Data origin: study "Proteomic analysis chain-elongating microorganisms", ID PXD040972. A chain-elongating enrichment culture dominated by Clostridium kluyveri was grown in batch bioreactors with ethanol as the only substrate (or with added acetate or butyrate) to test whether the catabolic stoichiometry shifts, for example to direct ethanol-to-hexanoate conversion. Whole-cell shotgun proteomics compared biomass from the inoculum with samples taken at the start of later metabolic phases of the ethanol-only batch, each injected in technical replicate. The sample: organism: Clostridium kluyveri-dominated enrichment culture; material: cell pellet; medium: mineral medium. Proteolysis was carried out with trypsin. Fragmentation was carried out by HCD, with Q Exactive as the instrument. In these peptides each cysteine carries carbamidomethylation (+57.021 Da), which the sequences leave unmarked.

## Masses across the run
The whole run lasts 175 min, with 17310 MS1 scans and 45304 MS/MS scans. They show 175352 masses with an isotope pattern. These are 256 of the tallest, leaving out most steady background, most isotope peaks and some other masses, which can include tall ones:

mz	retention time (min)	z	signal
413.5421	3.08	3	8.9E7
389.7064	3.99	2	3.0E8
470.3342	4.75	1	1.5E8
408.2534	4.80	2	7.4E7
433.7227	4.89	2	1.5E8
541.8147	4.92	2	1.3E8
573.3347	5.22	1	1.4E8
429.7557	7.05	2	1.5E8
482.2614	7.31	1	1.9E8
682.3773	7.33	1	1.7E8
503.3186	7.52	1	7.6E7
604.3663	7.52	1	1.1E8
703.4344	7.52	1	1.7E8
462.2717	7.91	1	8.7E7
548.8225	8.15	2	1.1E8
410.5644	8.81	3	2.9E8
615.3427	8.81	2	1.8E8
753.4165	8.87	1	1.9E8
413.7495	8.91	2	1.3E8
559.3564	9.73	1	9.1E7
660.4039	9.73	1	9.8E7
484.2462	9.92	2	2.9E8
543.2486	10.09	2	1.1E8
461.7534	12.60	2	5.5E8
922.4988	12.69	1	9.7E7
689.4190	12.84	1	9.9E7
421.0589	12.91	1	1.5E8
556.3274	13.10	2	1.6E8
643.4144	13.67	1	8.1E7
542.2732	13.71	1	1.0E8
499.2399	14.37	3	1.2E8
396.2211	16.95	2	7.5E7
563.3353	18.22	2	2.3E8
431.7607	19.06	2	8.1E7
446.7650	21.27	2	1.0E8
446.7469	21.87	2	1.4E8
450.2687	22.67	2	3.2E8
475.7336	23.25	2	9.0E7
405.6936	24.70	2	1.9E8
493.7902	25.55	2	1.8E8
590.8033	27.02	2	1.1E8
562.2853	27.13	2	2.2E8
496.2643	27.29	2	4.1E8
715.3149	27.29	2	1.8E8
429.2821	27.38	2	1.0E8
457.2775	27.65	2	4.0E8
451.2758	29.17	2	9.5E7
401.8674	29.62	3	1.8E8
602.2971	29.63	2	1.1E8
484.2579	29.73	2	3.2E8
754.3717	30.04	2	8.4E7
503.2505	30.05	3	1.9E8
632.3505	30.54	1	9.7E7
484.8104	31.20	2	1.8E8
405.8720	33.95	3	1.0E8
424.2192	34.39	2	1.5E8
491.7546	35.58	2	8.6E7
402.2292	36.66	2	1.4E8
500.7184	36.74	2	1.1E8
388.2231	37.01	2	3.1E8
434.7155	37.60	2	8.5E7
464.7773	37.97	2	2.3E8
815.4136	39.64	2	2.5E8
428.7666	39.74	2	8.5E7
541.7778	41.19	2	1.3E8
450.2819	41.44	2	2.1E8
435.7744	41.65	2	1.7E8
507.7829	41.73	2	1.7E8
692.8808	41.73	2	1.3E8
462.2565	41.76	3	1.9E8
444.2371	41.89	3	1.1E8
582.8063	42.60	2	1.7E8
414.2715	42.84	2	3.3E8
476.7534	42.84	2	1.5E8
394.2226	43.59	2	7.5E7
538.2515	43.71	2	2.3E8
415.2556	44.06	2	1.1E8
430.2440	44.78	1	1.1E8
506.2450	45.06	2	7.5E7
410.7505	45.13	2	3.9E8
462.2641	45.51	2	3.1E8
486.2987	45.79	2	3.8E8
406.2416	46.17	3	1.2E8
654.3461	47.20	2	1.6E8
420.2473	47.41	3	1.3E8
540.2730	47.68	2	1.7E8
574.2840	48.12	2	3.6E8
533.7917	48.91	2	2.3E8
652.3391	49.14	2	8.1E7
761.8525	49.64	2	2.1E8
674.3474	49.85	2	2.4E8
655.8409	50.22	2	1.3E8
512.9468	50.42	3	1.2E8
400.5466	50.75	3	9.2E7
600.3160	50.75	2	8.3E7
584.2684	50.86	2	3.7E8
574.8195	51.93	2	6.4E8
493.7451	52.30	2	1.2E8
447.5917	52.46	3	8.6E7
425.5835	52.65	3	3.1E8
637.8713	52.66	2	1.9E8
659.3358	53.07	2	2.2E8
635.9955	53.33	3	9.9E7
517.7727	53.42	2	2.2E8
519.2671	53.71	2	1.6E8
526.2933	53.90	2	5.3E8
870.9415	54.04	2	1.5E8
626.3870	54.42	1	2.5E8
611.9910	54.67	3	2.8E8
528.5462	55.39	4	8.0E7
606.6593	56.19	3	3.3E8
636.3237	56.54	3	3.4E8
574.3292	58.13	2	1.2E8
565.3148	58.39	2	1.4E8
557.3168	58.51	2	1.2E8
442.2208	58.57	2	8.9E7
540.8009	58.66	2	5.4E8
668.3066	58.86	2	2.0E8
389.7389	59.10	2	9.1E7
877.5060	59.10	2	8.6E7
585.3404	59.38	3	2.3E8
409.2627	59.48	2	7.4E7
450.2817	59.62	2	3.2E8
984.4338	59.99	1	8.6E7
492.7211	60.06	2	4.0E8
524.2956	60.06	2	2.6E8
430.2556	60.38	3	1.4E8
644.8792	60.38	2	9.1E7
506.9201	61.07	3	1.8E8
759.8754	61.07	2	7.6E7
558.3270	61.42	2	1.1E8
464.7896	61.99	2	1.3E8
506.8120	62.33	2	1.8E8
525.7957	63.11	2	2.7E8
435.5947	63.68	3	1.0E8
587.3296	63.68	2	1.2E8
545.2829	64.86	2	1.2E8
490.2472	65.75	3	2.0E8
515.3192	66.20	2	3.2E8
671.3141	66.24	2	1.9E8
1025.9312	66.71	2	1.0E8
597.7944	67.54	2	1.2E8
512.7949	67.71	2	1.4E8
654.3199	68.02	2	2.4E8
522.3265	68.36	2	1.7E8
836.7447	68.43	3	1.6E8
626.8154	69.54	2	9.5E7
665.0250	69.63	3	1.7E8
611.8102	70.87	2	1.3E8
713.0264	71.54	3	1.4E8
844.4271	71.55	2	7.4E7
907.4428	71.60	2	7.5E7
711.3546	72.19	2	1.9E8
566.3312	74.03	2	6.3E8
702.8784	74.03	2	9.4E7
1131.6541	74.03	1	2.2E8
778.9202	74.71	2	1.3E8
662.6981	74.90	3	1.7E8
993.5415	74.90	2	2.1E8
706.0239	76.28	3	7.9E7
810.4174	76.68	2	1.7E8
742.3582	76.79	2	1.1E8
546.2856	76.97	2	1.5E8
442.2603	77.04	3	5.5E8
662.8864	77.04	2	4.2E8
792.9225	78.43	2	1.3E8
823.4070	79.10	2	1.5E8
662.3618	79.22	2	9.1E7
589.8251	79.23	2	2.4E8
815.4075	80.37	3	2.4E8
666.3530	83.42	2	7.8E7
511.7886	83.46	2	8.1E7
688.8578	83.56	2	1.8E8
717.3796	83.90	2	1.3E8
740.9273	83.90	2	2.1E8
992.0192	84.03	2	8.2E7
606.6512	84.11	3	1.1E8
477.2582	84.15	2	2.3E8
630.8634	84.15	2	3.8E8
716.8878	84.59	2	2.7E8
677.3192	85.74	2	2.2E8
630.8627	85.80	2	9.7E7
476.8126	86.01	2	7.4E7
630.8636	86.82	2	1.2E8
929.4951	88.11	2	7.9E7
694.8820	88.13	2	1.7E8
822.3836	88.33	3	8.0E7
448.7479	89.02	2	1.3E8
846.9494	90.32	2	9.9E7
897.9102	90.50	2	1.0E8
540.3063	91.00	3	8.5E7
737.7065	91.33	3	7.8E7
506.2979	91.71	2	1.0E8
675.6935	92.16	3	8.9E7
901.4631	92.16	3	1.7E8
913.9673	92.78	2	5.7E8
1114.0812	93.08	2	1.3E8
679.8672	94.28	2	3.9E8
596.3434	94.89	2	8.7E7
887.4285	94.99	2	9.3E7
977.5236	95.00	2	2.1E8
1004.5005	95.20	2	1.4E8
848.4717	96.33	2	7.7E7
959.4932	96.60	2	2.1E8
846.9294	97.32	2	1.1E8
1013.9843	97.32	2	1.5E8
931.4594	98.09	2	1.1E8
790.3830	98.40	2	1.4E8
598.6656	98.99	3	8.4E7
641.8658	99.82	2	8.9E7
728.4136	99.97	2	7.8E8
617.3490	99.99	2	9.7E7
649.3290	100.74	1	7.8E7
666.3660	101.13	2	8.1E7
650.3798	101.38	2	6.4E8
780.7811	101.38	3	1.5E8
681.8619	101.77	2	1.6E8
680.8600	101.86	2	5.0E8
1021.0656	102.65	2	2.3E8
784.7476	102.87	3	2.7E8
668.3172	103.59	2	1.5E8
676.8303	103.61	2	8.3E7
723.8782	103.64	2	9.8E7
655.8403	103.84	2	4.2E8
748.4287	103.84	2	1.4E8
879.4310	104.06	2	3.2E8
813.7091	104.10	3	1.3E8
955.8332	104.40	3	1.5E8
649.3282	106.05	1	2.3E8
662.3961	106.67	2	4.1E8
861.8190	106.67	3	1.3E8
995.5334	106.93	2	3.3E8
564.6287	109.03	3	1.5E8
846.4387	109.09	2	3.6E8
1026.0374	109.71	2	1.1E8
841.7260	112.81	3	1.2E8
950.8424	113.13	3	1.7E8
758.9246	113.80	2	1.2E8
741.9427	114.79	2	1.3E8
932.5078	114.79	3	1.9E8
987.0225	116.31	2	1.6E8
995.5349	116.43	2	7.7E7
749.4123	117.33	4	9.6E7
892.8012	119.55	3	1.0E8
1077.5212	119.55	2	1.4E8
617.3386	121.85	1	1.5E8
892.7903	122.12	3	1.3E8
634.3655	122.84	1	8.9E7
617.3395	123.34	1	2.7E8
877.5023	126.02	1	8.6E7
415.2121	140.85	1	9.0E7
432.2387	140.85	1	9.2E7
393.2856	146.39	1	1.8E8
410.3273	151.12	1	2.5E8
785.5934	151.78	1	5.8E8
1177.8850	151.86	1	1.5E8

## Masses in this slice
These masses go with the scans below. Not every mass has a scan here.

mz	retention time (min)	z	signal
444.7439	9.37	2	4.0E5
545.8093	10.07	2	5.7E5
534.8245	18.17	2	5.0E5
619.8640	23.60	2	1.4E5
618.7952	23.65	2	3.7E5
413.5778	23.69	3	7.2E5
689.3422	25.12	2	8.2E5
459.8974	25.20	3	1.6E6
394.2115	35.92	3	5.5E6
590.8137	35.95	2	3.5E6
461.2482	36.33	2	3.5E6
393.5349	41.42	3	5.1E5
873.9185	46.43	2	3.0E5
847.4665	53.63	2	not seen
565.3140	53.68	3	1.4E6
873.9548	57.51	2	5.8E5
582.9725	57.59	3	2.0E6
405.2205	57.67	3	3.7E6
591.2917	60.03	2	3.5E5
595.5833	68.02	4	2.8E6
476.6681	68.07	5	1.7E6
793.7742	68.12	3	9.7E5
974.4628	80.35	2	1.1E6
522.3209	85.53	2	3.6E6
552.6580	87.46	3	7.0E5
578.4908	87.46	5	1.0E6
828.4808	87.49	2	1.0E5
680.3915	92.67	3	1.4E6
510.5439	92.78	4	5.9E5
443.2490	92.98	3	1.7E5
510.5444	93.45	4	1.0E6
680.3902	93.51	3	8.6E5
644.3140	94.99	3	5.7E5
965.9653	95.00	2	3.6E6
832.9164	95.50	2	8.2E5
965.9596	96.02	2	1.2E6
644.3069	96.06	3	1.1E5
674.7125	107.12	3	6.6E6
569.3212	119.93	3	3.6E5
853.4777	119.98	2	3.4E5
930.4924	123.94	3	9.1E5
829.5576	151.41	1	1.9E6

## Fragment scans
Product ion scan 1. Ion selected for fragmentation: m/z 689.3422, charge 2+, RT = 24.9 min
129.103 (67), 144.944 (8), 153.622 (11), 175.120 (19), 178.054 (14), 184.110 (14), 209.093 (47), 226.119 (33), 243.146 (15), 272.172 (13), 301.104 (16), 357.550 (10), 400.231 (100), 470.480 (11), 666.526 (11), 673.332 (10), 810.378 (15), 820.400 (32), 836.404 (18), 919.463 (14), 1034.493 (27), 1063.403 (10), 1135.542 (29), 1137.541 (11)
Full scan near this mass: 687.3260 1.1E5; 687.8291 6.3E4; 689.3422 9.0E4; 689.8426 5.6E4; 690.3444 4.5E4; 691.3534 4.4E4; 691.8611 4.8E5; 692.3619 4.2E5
Leading candidate: NKTDVFTGDPQR, 99%
Peak identities:
mz,ion
400.231,y3
226.119,b2-NH3
820.400,y7
1135.542,y10
1034.493,y9
175.120,y1
243.146,b2
919.463,y8
673.332,y6

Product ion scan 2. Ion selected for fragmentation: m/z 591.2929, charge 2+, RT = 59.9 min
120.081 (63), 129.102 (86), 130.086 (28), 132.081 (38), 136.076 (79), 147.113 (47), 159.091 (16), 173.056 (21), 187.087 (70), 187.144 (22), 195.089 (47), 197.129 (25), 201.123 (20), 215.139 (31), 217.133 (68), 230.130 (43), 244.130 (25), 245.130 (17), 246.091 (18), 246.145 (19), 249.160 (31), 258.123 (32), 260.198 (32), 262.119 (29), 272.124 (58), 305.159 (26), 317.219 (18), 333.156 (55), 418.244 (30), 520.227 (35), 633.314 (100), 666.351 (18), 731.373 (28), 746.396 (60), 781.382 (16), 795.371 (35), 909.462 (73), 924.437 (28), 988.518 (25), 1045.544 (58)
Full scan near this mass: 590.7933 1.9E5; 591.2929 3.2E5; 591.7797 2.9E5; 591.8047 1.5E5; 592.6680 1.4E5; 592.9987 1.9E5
Leading candidate: DGVYIINCAR at M+1, 99%
Peak identities:
mz,ion
633.314,y5
136.076,imm Y
909.462,y7
746.396,y6
272.124,b3
520.227,y4
244.130,a3
173.056,b2

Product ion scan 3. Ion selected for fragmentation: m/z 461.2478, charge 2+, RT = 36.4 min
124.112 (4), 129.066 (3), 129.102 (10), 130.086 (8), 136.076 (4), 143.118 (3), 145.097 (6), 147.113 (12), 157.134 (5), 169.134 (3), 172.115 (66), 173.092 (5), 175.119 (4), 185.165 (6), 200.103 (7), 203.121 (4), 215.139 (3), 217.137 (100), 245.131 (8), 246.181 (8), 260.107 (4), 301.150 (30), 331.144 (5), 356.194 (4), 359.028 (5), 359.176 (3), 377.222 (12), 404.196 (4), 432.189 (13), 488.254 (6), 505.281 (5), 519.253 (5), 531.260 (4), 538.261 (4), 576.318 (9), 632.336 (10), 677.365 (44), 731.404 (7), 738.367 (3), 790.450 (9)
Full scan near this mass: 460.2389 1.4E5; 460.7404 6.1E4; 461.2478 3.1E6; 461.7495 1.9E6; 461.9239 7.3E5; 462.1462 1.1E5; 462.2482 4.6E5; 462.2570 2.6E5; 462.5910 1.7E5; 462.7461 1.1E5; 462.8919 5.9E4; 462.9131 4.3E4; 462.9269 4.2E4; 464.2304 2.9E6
Leading candidate: MITAQMVK, 99%
Peak identities:
mz,ion
217.137,a2
677.365,y6
301.150,internal-TAQ
432.189,internal-TAQM
377.222,y3
147.113,y1
129.102,y1-H2O
576.318,y5
790.450,y7
246.181,y2
130.086,y1-NH3
245.131,b2
200.103,internal-AQ
145.097,internal-TA-CO
488.254,y4-NH3
173.092,internal-TA
331.144,internal-AQM
505.281,y4
260.107,internal-QM
359.176,internal-QMV
215.139,internal-IT

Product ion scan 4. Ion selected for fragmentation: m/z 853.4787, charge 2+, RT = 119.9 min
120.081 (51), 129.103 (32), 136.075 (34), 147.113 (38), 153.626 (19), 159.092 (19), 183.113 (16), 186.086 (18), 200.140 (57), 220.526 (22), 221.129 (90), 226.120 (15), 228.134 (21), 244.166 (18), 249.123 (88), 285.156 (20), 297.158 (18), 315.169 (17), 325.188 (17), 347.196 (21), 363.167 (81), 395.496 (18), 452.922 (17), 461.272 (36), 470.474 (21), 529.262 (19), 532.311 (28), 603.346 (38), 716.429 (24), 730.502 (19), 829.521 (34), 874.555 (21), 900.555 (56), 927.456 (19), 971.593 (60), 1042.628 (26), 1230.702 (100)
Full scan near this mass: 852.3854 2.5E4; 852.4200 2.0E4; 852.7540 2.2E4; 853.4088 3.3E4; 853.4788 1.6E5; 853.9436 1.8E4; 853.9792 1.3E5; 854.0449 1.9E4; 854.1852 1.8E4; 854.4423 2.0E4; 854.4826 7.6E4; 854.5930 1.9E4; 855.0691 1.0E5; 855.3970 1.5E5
Leading candidate: TFNISTAAAIIAASAGVK, 99%
Peak identities:
mz,ion
1230.702,y14
221.129,a2
249.123,b2
363.167,b3
971.593,y11
200.140,internal-NI-CO
900.555,y10
120.081,imm F
147.113,y1
603.346,y7
461.272,y5
829.521,y9
129.103,y1-H2O
532.311,y6
1042.628,y12
716.429,y8
228.134,internal-NI
297.158,internal-NIS-H2O
315.169,internal-NIS

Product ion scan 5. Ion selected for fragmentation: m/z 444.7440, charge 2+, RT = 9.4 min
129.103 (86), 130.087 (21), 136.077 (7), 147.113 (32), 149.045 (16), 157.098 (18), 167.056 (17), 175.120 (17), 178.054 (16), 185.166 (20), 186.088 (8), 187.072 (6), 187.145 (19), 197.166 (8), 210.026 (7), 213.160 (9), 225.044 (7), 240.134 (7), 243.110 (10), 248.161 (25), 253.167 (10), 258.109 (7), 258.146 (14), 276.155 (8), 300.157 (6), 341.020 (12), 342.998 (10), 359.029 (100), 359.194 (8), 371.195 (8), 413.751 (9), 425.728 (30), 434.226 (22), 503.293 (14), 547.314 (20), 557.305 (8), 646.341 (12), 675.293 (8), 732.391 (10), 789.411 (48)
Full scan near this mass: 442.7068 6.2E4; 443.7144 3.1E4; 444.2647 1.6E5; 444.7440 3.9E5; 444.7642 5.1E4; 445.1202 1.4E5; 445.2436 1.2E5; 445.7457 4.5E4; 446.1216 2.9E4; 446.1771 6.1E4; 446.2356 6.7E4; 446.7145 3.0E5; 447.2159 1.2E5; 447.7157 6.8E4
Leading candidate: VGGQLGETK, 95%
Peak identities:
mz,ion
129.103,a2
789.411,y8
147.113,y1
248.161,y2
434.226,y4
130.087,y1-NH3
547.314,y5
157.098,b2
732.391,y7
243.110,internal-GGQ
359.194,y3-H2O
186.088,internal-GQ
300.157,internal-LGE
187.072,internal-GE

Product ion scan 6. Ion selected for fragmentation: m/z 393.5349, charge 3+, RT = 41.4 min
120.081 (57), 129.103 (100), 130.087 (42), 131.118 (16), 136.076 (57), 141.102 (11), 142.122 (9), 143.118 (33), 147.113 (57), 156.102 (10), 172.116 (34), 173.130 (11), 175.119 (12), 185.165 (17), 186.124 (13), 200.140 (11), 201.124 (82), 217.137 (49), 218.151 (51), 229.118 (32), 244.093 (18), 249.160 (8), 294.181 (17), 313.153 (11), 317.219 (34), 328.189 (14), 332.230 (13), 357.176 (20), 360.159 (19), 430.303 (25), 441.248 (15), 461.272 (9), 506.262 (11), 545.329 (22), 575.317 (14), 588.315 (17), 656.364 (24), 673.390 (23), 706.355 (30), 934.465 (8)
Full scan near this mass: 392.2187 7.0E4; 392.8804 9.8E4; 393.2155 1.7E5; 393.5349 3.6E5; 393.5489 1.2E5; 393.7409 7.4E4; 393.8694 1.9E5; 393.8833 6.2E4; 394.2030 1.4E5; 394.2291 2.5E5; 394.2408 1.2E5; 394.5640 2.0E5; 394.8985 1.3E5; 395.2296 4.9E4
Leading candidate: MIDIMNEGKK, 99%
Peak identities:
mz,ion
129.103,y1-H2O
147.113,y1
217.137,a2
130.087,y1-NH3
706.355,y6
360.159,b3
575.317,y5
332.230,y3
461.272,y4
934.465,y8
Likely co-fragmented peptide: KPSGAFYIVAK, charge 3, m/z 394.23; its peaks: y2 218.151, y3 317.219, y4 430.303, b5 441.248, b6 588.315

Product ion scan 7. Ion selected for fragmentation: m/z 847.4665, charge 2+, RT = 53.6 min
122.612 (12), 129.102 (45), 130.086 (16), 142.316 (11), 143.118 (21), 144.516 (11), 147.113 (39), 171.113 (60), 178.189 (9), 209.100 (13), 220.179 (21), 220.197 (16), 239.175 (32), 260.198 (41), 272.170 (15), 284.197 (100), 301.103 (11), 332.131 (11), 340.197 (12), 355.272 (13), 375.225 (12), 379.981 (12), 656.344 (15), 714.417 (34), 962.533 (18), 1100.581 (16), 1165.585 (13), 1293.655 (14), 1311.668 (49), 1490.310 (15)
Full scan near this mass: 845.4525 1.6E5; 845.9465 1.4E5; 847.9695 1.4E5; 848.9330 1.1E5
Leading candidate: VAIVPDHFTPNKDIK, 99%
Peak identities:
mz,ion
284.197,b3
171.113,b2
1311.668,y11
129.102,y1-H2O
260.198,y2
147.113,y1
714.417,y6
143.118,a2
962.533,y8
130.086,y1-NH3
656.344,y11++
1293.655,y11-H2O
340.197,internal-PNK
375.225,y3

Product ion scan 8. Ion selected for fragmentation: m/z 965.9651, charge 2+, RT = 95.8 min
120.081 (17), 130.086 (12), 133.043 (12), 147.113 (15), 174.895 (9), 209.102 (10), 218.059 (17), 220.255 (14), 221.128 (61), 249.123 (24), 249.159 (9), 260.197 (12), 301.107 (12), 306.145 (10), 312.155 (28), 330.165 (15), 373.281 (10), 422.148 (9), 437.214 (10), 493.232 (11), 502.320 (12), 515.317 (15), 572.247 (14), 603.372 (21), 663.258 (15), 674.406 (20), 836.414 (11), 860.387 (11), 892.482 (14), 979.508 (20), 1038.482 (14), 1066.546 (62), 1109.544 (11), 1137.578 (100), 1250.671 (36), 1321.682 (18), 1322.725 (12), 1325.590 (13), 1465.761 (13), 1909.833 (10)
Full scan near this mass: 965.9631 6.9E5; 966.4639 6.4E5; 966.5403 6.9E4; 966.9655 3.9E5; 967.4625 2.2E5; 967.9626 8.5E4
Leading candidate: TFGCGSAIASSSMATEIIK, 99%
Peak identities:
mz,ion
1137.578,y11
1066.546,y10
221.128,a2
1250.671,y12
249.123,b2
603.372,y5
979.508,y9
674.406,y6
120.081,imm F
218.059,internal-GC
663.258,b7-H2O
147.113,y1
892.482,y8
1465.761,y15
260.197,y2
133.043,imm C(cam)
130.086,y1-NH3
502.320,y4
373.281,y3
306.145,b3
422.148,internal-FGCG

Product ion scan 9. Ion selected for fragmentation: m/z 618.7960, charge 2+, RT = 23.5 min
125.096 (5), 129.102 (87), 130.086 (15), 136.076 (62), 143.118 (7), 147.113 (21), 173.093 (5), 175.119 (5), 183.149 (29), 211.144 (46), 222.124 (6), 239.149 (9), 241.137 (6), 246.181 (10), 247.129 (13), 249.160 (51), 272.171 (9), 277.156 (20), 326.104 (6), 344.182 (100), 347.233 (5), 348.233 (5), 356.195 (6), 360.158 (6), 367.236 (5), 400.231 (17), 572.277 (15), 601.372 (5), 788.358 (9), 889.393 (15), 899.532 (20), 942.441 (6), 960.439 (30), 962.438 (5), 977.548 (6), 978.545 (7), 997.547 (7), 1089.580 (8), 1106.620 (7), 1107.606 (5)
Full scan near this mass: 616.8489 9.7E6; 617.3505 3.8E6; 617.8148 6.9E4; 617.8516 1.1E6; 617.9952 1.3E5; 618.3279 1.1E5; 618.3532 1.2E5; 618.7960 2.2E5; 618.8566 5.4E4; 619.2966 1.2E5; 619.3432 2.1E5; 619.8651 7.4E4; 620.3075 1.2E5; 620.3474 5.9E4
Leading candidate: YLATSEGDQPR, 99%
Peak identities:
mz,ion
136.076,imm Y
249.160,a2
960.439,y9
277.156,b2
400.231,y3
572.277,y5
889.393,y8
788.358,y7
272.171,y2
942.441,y9-H2O
175.119,y1

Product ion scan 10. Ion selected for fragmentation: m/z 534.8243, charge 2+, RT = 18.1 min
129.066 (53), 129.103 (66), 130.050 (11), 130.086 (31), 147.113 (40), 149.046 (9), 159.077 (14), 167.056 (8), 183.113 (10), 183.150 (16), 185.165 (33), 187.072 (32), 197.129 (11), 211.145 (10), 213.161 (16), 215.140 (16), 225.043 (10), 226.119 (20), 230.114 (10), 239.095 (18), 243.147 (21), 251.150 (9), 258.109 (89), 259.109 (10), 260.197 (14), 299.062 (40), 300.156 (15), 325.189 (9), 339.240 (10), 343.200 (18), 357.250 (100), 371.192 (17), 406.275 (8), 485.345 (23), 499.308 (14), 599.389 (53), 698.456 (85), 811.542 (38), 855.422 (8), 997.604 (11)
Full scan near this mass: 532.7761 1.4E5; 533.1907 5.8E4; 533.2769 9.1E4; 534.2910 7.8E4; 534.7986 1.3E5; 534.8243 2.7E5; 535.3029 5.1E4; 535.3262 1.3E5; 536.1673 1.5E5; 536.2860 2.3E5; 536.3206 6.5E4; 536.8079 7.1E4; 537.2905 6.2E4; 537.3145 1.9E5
Leading candidate: AGEIVNKPIK, 99%
Peak identities:
mz,ion
357.250,y3
258.109,b3
698.456,y6
129.103,y1-H2O
599.389,y5
129.066,b2
147.113,y1
811.542,y7
185.165,internal-IV-CO
187.072,internal-GE
130.086,y1-NH3
485.345,y4
243.147,internal-NK
343.200,a4
371.192,b4
213.161,internal-IV
183.150,internal-PI-CO
300.156,internal-GEI
260.197,y2
159.077,internal-GE-CO
499.308,y9++
997.604,y9
339.240,y3-H2O
230.114,a3
211.145,internal-PI
406.275,y7++

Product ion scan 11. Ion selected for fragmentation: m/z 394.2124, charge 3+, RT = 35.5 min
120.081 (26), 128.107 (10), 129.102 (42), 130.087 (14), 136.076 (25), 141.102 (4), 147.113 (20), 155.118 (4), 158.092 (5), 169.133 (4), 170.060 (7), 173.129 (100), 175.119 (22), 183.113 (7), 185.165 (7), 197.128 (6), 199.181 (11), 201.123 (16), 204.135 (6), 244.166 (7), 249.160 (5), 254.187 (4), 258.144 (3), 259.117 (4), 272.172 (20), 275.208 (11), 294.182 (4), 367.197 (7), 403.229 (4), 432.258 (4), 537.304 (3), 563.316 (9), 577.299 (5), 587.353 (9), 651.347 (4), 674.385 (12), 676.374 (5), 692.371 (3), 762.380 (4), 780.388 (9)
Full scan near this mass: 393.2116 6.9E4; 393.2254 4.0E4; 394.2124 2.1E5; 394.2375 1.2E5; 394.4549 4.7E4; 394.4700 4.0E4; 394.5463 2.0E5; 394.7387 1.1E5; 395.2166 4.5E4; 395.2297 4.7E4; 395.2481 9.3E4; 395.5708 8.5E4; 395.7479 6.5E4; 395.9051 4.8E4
Leading candidate: SLTVENFDKK, 99%
Peak identities:
mz,ion
173.129,a2
129.102,y1-H2O
120.081,imm F
147.113,y1
201.123,b2
130.087,y1-NH3
275.208,y2
780.388,y6
183.113,b2-H2O
651.347,y5
762.380,y6-H2O
537.304,y4

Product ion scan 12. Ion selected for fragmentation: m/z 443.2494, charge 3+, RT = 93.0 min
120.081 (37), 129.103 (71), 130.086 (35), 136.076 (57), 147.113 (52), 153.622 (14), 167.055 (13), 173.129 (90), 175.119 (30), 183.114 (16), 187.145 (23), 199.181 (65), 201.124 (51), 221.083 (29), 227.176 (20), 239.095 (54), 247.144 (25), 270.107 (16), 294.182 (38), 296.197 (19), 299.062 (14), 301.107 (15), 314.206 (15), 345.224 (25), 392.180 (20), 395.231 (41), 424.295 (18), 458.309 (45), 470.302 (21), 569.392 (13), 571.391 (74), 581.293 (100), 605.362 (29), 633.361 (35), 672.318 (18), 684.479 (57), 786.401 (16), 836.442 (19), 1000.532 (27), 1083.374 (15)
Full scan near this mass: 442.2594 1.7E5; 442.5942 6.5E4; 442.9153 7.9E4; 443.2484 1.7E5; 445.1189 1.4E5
Leading candidate: KIIDYIADTFK at M+1, 99%
Peak identities:
mz,ion
581.293,y5
129.103,y1-H2O
136.076,imm Y
147.113,y1
395.231,y3
294.182,y2
120.081,imm F
130.086,y1-NH3
633.361,b5
605.362,a5
470.302,b4
392.180,internal-IDY

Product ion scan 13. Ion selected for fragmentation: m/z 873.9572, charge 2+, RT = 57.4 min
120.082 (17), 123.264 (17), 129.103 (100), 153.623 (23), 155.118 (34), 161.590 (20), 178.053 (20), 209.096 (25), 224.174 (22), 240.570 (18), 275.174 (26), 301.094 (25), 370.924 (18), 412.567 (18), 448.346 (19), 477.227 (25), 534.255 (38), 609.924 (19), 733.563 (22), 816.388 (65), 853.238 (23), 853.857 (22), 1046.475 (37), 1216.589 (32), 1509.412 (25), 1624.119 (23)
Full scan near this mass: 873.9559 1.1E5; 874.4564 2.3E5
Leading candidate: KIAAFGLTEPNAGSDAGK, 90%
Peak identities:
mz,ion
129.103,y1-H2O
816.388,y9
534.255,y6
1046.475,y11
1216.589,y13
275.174,y3
477.227,y5
224.174,b2-H2O
120.082,imm F

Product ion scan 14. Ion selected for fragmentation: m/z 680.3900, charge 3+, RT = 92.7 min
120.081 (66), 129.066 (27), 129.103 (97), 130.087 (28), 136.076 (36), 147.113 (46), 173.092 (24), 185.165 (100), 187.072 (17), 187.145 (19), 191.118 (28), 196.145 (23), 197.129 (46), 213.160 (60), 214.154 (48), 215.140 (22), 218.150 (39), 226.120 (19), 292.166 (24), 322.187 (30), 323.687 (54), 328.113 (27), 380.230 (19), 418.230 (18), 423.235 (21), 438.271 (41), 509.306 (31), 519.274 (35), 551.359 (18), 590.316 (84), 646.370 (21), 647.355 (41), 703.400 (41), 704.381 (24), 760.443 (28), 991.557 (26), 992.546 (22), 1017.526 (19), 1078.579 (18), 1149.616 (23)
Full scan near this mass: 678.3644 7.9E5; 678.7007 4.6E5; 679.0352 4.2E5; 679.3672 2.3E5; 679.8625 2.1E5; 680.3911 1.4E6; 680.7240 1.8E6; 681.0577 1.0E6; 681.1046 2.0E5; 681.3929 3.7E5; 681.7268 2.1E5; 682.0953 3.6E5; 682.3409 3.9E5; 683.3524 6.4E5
Leading candidate: QITIAHIIASPDDIIYKK, 90%
Peak identities:
mz,ion
129.103,y1-H2O
323.687,b6-H2O++
214.154,a2
147.113,y1
647.355,b6-NH3
438.271,y3
136.076,imm Y
509.306,b5-H2O
322.187,internal-IAH
130.087,y1-NH3
760.443,b7-NH3
328.113,internal-PDD
991.557,y8
1149.616,y10
646.370,b6-H2O
423.235,internal-TIAH
380.230,b7-H2O++
551.359,y4
1078.579,y9

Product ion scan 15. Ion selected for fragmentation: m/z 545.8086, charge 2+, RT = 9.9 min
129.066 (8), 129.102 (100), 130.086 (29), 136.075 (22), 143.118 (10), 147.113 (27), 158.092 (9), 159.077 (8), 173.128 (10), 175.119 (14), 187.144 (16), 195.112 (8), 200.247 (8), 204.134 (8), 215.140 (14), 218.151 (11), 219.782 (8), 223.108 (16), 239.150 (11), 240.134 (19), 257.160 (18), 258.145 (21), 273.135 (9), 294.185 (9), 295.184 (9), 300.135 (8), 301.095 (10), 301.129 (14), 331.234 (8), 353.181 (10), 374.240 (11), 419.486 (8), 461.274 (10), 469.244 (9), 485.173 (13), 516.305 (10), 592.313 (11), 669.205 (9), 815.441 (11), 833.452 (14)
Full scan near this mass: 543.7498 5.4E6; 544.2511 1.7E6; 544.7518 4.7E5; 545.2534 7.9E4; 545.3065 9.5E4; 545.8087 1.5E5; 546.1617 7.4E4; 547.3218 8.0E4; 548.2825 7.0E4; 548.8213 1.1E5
Leading candidate: KQQIMSVQK at M+1, 99%
Peak identities:
mz,ion
129.102,y1-H2O
130.086,y1-NH3
147.113,y1
258.145,y2-NH3
240.134,b2-NH3
257.160,b2
833.452,y7
239.150,b2-H2O
592.313,y5
815.441,b7
374.240,y3
461.274,y4

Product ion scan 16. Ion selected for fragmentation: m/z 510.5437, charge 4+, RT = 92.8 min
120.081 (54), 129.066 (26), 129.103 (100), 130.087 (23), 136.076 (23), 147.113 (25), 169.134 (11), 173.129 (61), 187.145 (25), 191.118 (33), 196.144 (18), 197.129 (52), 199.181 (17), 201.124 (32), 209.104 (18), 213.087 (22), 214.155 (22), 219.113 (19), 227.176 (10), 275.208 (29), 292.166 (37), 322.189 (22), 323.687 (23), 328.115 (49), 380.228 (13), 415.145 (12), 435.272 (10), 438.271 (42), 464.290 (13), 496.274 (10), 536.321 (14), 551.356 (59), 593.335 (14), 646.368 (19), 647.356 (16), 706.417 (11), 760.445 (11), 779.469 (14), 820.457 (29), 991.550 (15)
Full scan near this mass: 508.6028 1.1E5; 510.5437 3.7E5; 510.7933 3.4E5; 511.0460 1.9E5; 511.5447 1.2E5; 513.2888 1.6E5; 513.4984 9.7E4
The same neutral mass as scan 14, at another charge and at about the same time. Shared peaks include that scan's y1, y3, y4 and y8.
Leading candidate: QITIAHIIASPDDIIYKK, 90%
Peak identities:
mz,ion
129.103,y1-H2O
551.356,y4
328.115,internal-PDD
438.271,y3
275.208,y2
147.113,y1
130.087,y1-NH3
136.076,imm Y
323.687,b6-H2O++
214.155,a2
322.189,internal-IAH
646.368,b6-H2O
647.356,b6-NH3
991.550,y8
779.469,y6
380.228,b7-H2O++
415.145,internal-SPDD
760.445,b7-NH3
435.272,internal-IAHI
496.274,y8++

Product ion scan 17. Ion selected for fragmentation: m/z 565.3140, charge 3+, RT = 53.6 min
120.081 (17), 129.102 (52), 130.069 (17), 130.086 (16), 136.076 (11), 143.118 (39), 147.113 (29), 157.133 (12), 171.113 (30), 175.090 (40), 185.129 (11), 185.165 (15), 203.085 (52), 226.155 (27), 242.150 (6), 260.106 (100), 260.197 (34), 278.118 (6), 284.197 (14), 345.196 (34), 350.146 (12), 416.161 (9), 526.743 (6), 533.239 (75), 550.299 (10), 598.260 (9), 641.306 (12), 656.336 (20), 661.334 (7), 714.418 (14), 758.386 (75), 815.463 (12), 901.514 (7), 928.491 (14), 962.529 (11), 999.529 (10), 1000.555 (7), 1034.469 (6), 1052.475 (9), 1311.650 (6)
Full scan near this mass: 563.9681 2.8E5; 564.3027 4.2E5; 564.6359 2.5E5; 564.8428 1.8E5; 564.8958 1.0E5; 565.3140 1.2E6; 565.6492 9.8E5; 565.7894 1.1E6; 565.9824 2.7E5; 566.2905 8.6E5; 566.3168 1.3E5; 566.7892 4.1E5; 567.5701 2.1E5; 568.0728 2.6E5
The same neutral mass as scan 7, in a different charge state and at about the same time. Recurring here: scan 7's b2, b3, y1, y2, y6, y8 and y11++.
Leading candidate: VAIVPDHFTPNKDIK, 99%
Peak identities:
mz,ion
129.102,y1-H2O
143.118,a2
260.197,y2
171.113,b2
147.113,y1
656.336,y11++
120.081,imm F
130.086,y1-NH3
284.197,b3
714.418,y6
815.463,y7
350.146,internal-PDH
962.529,y8
550.299,y9++
598.260,internal-PDHFT

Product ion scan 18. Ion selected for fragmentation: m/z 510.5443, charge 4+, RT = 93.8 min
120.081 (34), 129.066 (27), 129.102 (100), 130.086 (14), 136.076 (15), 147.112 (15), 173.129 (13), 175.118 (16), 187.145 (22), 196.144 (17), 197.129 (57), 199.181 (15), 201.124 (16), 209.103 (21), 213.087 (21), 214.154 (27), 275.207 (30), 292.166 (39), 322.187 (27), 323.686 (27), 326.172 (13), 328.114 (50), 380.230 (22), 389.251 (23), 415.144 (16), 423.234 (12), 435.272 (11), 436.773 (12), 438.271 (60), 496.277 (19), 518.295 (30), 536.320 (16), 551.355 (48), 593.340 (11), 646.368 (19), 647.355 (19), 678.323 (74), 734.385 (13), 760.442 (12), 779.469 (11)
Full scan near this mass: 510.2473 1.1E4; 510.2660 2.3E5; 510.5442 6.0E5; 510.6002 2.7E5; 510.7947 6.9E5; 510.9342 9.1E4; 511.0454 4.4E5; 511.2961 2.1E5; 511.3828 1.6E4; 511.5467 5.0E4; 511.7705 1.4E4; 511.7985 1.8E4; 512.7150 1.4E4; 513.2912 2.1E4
Same neutral mass as scan 14, in a different charge state. Shared peaks include that scan's y1, y3 and y4.
Leading candidate: QITIAHIIASPDDIIYKK, 90%
Peak identities:
mz,ion
129.102,y1-H2O
438.271,y3
328.114,internal-PDD
551.355,y4
275.207,y2
214.154,a2
323.686,b6-H2O++
322.187,internal-IAH
380.230,b7-H2O++
646.368,b6-H2O
496.277,y8++
647.355,b6-NH3
415.144,internal-SPDD
147.112,y1
136.076,imm Y
130.086,y1-NH3
326.172,b3-NH3
423.234,internal-TIAH
760.442,b7-NH3
436.773,b8-H2O++
435.272,internal-IAHI
779.469,y6

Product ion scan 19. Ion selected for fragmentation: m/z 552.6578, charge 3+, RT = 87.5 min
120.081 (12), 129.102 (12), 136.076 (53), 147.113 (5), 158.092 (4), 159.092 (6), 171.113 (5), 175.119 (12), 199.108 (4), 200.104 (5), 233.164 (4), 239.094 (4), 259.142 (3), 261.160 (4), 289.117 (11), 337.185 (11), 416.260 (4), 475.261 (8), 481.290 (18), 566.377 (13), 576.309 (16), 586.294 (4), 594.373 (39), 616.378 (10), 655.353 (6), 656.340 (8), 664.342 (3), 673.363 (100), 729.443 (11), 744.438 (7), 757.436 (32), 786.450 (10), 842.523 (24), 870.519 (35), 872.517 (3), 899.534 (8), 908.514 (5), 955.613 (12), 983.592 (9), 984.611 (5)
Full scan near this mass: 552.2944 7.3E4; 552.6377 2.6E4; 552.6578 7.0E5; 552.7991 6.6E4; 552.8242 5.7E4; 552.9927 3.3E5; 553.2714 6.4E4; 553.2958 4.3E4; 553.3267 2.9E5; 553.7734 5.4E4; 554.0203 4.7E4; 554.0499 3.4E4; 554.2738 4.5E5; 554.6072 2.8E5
Leading candidate: RLPNLYLLPTAQTR, 99%
Peak identities:
mz,ion
673.363,y6
136.076,imm Y
594.373,b5
870.519,b7
757.436,b6
842.523,a7
481.290,b4
576.309,y5
566.377,a5
955.613,a8
175.119,y1
337.185,y6++
729.443,a6
786.450,y7
983.592,b8
475.261,y4
656.340,y6-NH3
899.534,y8
655.353,y6-H2O
200.104,internal-AQ
171.113,internal-PT-CO
199.108,internal-PT
158.092,y1-NH3
259.142,y2-NH3

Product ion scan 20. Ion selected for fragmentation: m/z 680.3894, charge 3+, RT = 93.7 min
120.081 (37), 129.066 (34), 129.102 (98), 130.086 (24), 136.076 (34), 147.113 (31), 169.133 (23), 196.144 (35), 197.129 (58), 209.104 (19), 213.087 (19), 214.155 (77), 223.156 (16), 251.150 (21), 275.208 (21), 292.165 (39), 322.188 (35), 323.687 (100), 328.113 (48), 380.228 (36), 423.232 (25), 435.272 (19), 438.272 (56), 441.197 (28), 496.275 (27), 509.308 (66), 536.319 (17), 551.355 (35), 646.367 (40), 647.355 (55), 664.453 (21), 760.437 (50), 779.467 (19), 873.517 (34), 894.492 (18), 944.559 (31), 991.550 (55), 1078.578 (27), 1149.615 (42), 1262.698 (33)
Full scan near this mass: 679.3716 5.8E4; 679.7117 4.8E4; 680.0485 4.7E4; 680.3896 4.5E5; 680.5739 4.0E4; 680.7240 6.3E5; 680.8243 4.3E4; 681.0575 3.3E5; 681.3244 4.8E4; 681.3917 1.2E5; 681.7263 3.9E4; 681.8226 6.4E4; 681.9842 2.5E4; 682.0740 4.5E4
The same neutral mass as scan 16, in a different charge state. Recurring here: scan 16's y1, y2, y3, y4, y6, y8 and y8++.
Leading candidate: QITIAHIIASPDDIIYKK, 99%
Peak identities:
mz,ion
323.687,b6-H2O++
129.102,y1-H2O
214.155,a2
509.308,b5-H2O
438.272,y3
647.355,b6-NH3
991.550,y8
760.437,b7-NH3
328.113,internal-PDD
1149.615,y10
646.367,b6-H2O
292.165,internal-YK
380.228,b7-H2O++
551.355,y4
322.188,internal-IAH
873.517,b8-NH3
136.076,imm Y
1262.698,y11
944.559,b9-NH3
147.113,y1
441.197,internal-PDDI
496.275,y8++
1078.578,y9
423.232,internal-TIAH
130.086,y1-NH3
251.150,internal-HI
275.208,y2
209.104,internal-AH
779.467,y6
213.087,internal-PD
435.272,internal-IAHI
894.492,y7
223.156,internal-HI-CO

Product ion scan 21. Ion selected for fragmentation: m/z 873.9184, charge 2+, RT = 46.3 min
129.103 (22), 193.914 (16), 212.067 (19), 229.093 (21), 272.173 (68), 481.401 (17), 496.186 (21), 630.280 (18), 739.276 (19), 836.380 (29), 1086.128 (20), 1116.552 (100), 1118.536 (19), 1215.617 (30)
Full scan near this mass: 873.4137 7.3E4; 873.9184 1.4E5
Leading candidate: NNSGGTVGTMNNEVVPR at M+1, 90%
Peak identities:
mz,ion
1116.552,y10
272.173,y2
1215.617,y11
229.093,b2
212.067,b2-NH3
630.280,b7

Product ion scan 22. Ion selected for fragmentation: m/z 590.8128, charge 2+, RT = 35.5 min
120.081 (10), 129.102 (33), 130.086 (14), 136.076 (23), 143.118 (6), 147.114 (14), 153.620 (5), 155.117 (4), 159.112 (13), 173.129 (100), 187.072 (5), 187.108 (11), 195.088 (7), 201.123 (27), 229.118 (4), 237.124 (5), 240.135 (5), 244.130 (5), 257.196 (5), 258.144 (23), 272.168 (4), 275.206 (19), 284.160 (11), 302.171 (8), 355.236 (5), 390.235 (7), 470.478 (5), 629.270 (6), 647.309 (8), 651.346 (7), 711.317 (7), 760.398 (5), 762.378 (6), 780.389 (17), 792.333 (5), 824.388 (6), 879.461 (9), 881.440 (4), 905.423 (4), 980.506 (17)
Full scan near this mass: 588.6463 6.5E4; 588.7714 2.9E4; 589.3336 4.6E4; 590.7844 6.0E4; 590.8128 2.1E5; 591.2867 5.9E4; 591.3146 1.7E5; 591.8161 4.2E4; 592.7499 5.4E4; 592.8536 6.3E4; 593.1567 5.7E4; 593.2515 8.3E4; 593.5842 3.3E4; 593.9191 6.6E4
The same neutral mass as scan 11, in a different charge state and at about the same time. Recurring here: that scan's b2, y1, y2, y5 and y6.
Leading candidate: SLTVENFDKK, 99%
Peak identities:
mz,ion
173.129,a2
129.102,y1-H2O
201.123,b2
275.206,y2
780.389,y6
980.506,y8
147.114,y1
130.086,y1-NH3
284.160,b3-H2O
120.081,imm F
879.461,y7
302.171,b3
651.346,y5
390.235,y3
762.378,y6-H2O
244.130,internal-DK
257.196,y2-H2O
229.118,internal-VE

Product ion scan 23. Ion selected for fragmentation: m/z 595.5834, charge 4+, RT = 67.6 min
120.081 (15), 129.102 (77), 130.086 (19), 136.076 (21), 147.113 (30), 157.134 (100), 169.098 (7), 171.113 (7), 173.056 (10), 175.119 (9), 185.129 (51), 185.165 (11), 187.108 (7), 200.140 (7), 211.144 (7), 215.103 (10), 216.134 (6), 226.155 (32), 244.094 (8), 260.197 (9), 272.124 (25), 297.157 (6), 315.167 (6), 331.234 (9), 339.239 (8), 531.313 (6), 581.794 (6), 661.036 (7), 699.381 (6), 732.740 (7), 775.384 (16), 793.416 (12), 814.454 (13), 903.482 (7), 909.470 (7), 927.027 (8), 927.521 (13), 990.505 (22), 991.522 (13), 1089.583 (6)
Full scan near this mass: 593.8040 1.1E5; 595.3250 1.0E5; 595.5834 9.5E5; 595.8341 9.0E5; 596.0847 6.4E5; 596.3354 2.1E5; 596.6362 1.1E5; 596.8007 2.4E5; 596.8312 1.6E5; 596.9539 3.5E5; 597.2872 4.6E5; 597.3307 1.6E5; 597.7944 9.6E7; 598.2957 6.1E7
Leading candidate: ALVDGAPKPLKEAVSKEDAEAIK, 99%
Peak identities:
mz,ion
157.134,a2
129.102,y1-H2O
185.129,b2
226.155,internal-PK
147.113,y1
272.124,internal-VDG
990.505,y9
130.086,y1-NH3
775.384,y7
927.521,y17++ iso1
814.454,y15++
215.103,internal-VD
173.056,internal-DG
331.234,y3
260.197,y2
244.094,internal-DGA
927.027,y17++
339.239,internal-KPL
169.098,internal-AP
661.036,y19+++
903.482,y8
171.113,internal-AV
187.108,internal-VS
211.144,internal-PL
531.313,y5
699.381,y20+++
216.134,internal-SK
1089.583,y10

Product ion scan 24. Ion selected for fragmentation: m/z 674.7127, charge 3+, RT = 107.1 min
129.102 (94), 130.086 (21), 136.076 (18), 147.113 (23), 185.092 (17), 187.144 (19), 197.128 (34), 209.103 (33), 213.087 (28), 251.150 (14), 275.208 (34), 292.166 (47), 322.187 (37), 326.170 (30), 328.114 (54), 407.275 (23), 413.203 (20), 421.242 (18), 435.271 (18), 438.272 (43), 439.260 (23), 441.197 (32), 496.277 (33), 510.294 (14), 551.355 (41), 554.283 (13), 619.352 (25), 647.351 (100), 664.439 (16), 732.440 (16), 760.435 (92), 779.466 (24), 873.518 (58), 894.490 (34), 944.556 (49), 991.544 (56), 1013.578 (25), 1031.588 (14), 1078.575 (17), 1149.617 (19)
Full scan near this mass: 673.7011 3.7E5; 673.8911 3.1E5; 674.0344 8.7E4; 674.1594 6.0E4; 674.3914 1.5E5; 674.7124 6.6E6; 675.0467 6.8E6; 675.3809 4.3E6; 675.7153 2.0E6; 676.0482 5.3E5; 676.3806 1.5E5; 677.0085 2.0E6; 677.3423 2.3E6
Compared with scan 16, this peptide measures about 17.03 Da lighter. Recurring here: that scan's y1, y2, y3, y4, y6, y8 and y8++.
Leading candidate: [-17.0265]-QITIAHIIASPDDIIYKK, 99%
Peak identities:
mz,ion
647.351,b6
129.102,y1-H2O
760.435,b7
873.518,b8
991.544,y8
328.114,internal-PDD
944.556,b9
292.166,internal-YK
438.272,y3
551.355,y4
322.187,internal-IAH
197.128,a2
894.490,y7
275.208,y2
209.103,internal-AH
496.277,y8++
441.197,internal-PDDI
326.170,b3
213.087,internal-PD
619.352,a6
1013.578,b10-H2O
779.466,y6
439.260,b4
147.113,y1
130.086,y1-NH3
1149.617,y10
136.076,imm Y
435.271,internal-IAHI
421.242,b4-H2O
1078.575,y9
185.092,internal-SP
732.440,a7
664.439,y5
510.294,b5
251.150,internal-HI
1031.588,b10
554.283,internal-PDDII

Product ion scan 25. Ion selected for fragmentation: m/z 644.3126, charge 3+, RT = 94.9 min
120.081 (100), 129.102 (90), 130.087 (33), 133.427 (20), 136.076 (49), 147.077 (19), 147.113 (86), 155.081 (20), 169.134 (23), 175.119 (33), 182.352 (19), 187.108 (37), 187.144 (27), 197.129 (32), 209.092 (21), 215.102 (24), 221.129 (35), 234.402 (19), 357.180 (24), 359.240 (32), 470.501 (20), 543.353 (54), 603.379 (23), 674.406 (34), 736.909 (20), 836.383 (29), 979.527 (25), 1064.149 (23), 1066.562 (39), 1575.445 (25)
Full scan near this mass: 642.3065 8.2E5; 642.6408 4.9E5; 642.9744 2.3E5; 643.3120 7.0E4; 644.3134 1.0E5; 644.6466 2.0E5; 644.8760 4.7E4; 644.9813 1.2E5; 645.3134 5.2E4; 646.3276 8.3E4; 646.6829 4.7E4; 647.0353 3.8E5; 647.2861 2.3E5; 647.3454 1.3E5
Same neutral mass as scan 8, at another charge. Shared peaks include scan 8's y1, y5, y6, y9 and y10.
Leading candidate: TFGCGSAIASSSMATEIIK, 90%
Peak identities:
mz,ion
120.081,imm F
129.102,y1-H2O
147.113,y1
1066.562,y10
221.129,a2
674.406,y6
130.087,y1-NH3
187.144,y3++
979.527,y9
603.379,y5

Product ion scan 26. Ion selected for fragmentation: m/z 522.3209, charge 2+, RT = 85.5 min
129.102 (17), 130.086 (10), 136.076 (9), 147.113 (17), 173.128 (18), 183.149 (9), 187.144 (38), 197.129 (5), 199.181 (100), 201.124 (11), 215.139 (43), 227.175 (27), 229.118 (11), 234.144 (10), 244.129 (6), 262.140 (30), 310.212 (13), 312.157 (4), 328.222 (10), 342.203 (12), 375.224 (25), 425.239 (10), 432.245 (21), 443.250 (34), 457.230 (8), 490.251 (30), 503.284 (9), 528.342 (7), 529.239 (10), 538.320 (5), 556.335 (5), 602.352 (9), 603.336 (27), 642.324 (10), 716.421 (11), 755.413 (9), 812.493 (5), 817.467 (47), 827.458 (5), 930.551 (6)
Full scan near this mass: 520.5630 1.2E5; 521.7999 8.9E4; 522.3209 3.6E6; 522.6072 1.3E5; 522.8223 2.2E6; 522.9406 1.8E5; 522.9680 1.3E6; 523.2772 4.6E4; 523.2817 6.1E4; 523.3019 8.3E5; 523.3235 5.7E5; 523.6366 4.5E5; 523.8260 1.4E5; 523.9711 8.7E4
Leading candidate: IITLIDIDK, 99%
Peak identities:
mz,ion
199.181,a2
817.467,y7
215.139,internal-IT
187.144,internal-IT-CO
443.250,internal-TLID
490.251,y4
262.140,y2
603.336,y5
227.175,b2
375.224,y3
129.102,y1-H2O
147.113,y1
310.212,b3-H2O
342.203,internal-LID
229.118,internal-ID
201.124,internal-ID-CO
716.421,y6
328.222,b3
130.086,y1-NH3
457.230,internal-IDID
930.551,y8
244.129,y2-H2O
197.129,internal-IT-H2O

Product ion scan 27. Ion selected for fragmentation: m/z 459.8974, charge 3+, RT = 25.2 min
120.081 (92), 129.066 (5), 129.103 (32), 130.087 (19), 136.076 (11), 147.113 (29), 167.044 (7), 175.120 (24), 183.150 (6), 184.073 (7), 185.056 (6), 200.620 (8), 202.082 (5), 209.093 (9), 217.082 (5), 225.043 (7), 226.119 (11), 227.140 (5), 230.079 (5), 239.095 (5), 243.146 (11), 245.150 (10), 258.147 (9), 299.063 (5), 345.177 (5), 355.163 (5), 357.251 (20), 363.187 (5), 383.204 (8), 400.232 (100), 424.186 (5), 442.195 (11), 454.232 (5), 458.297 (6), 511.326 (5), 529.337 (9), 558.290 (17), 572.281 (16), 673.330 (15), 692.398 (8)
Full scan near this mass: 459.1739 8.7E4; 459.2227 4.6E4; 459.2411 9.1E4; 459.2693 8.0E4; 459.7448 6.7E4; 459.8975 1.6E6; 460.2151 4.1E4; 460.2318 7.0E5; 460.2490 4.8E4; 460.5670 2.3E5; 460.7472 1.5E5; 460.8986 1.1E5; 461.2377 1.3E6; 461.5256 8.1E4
Same neutral mass as scan 1, at another charge and at about the same time. Shared peaks include scan 1's b2, y1, y3 and y6.
Leading candidate: NKTDVFTGDPQR, 99%
Peak identities:
mz,ion
400.232,y3
120.081,imm F
175.120,y1
558.290,b5
572.281,y5
673.330,y6
442.195,b4-NH3
226.119,b2-NH3
243.146,b2
200.620,y3++
383.204,y3-NH3
217.082,internal-TD
345.177,internal-KTD

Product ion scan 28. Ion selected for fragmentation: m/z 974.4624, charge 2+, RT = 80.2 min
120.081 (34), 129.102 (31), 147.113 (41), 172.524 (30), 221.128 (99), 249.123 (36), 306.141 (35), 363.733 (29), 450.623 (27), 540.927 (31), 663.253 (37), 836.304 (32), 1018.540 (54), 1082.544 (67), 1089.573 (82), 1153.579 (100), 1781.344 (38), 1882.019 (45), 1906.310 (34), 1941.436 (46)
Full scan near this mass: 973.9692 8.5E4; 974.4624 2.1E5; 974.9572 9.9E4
Leading candidate: TFGCGSAIASSSM[+15.9949]ATEIIK at M+1, 90%
Peak identities:
mz,ion
1153.579,y11
221.128,a2
1089.573,y11-CH4SO
1082.544,y10
1018.540,y10-CH4SO
147.113,y1
663.253,b7-H2O
249.123,b2
306.141,b3
120.081,imm F
129.102,y1-H2O

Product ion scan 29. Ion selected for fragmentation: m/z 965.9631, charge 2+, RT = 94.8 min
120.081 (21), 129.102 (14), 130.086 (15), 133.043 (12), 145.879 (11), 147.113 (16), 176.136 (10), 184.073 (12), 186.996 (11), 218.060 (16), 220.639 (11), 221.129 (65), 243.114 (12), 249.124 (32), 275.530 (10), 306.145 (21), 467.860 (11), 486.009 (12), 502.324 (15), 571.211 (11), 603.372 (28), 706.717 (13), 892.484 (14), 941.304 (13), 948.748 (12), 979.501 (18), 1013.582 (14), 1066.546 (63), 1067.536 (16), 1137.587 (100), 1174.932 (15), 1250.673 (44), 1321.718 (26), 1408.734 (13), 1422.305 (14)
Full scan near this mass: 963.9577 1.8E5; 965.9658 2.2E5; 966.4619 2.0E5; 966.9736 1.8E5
The same precursor as scan 8. Recurring here: that scan's y1, y4, y5, y8, y9, y10, y11 and y12.
Leading candidate: TFGCGSAIASSSMATEIIK, 99%
Peak identities:
mz,ion
1137.587,y11
221.129,a2
1066.546,y10
1250.673,y12
249.124,b2
603.372,y5
1321.718,y13
306.145,b3
120.081,imm F
979.501,y9
218.060,internal-GC
147.113,y1
502.324,y4
130.086,y1-NH3
892.484,y8
129.102,y1-H2O
1408.734,y14
133.043,imm C(cam)

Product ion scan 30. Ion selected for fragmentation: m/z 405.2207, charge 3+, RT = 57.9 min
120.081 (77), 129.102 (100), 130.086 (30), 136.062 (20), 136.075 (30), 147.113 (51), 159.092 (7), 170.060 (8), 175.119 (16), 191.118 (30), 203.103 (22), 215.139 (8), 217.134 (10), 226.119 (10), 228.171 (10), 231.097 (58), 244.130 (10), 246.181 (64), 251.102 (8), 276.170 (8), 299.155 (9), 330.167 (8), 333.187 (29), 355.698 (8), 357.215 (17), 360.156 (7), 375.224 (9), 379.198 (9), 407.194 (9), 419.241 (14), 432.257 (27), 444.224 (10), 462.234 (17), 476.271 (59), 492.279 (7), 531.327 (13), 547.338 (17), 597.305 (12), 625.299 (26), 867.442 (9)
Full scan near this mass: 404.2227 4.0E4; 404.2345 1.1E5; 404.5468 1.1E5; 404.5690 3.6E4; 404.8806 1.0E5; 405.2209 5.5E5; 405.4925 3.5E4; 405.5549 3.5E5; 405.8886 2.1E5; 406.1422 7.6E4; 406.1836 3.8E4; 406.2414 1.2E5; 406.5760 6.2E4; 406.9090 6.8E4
Leading candidate: AFKDYITEVK, 99%
Peak identities:
mz,ion
129.102,y1-H2O
120.081,imm F
246.181,y2
476.271,y4
231.097,internal-TE
147.113,y1
130.086,y1-NH3
136.075,imm Y
191.118,a2
625.299,b5
203.103,internal-TE-CO
462.234,b4
357.215,y3-H2O
597.305,a5
228.171,y2-H2O
244.130,internal-KD
444.224,b4-H2O
407.194,internal-KDY
867.442,y7
375.224,y3
276.170,internal-FK
215.139,internal-IT
330.167,internal-TEV

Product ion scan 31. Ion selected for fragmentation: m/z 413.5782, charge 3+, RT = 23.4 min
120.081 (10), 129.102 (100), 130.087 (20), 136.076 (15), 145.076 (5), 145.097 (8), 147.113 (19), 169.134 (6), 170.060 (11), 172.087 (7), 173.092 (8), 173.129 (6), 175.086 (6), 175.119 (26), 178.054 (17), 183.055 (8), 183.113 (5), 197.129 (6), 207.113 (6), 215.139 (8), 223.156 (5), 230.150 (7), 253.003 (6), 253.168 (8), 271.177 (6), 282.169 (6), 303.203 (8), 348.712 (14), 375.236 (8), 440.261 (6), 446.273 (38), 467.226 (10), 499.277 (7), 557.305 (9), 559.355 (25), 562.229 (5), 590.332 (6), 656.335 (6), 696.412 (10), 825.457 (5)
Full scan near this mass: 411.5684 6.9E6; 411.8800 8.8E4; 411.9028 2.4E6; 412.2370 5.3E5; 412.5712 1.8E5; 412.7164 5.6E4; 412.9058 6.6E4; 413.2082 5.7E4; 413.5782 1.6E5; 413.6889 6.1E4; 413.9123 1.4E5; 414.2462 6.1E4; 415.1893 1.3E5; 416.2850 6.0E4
Leading candidate: LKTAEHIASLR, 98%
Peak identities:
mz,ion
446.273,y4
175.119,y1
559.355,y5
348.712,y6++
696.412,y6
375.236,y3
499.277,y9++
271.177,y2-NH3
825.457,y7

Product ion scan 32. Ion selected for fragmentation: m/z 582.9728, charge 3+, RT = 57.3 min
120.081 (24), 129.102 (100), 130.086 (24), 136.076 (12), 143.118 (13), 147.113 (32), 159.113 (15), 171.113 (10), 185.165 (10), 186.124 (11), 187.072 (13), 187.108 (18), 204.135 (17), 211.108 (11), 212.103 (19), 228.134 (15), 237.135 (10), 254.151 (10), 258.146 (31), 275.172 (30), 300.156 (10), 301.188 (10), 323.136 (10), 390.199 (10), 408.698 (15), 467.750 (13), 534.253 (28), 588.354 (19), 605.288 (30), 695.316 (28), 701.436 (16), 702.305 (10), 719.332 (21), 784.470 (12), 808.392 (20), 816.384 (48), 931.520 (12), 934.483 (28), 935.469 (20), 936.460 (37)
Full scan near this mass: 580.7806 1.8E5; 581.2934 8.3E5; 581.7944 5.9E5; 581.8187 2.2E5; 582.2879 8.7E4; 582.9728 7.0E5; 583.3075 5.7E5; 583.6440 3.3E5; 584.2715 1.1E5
Same neutral mass as scan 13, in a different charge state and at about the same time. Recurring here: that scan's y3, y6 and y9.
Leading candidate: KIAAFGLTEPNAGSDAGK, 99%
Peak identities:
mz,ion
129.102,y1-H2O
816.384,y9
147.113,y1
258.146,y3-NH3
275.172,y3
605.288,y7
534.253,y6
120.081,imm F
130.086,y1-NH3
719.332,y8
212.103,internal-PN
588.354,b6
187.108,y2-NH3
204.135,y2
701.436,b7
408.698,y9++
143.118,internal-GL-CO
187.072,internal-DA
784.470,b8-H2O
931.520,b9
186.124,y2-H2O
702.305,y8-NH3
171.113,internal-GL
390.199,y4

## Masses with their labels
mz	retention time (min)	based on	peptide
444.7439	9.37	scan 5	VGGQLGETK
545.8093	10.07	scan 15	KQQIMSVQK at M+1
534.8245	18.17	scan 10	AGEIVNKPIK
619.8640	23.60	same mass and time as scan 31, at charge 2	LKTAEHIASLR
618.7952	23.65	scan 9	YLATSEGDQPR
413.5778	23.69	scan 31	LKTAEHIASLR
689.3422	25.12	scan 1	NKTDVFTGDPQR
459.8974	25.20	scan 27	NKTDVFTGDPQR
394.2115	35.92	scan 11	SLTVENFDKK
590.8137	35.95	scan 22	SLTVENFDKK
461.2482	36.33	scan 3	MITAQMVK
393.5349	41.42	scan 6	MIDIMNEGKK
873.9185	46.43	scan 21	NNSGGTVGTMNNEVVPR at M+1
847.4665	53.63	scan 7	VAIVPDHFTPNKDIK
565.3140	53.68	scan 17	VAIVPDHFTPNKDIK
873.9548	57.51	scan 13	KIAAFGLTEPNAGSDAGK
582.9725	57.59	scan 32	KIAAFGLTEPNAGSDAGK
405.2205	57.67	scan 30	AFKDYITEVK
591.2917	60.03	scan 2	DGVYIINCAR at M+1
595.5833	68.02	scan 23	ALVDGAPKPLKEAVSKEDAEAIK
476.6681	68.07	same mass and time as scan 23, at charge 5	ALVDGAPKPLKEAVSKEDAEAIK
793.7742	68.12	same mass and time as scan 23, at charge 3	ALVDGAPKPLKEAVSKEDAEAIK
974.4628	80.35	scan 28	TFGCGSAIASSSM[+15.9949]ATEIIK at M+1
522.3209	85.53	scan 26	IITLIDIDK
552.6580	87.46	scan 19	RLPNLYLLPTAQTR
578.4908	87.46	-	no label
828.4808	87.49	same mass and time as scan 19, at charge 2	RLPNLYLLPTAQTR
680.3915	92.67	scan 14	QITIAHIIASPDDIIYKK
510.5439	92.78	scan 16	QITIAHIIASPDDIIYKK
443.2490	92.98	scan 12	KIIDYIADTFK at M+1
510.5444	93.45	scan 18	QITIAHIIASPDDIIYKK
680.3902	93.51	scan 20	QITIAHIIASPDDIIYKK
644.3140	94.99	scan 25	TFGCGSAIASSSMATEIIK
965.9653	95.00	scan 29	TFGCGSAIASSSMATEIIK
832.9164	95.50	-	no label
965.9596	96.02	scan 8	TFGCGSAIASSSMATEIIK
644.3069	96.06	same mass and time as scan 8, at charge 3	TFGCGSAIASSSMATEIIK
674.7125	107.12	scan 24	[-17.0265]-QITIAHIIASPDDIIYKK
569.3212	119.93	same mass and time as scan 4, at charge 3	TFNISTAAAIIAASAGVK
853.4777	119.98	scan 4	TFNISTAAAIIAASAGVK
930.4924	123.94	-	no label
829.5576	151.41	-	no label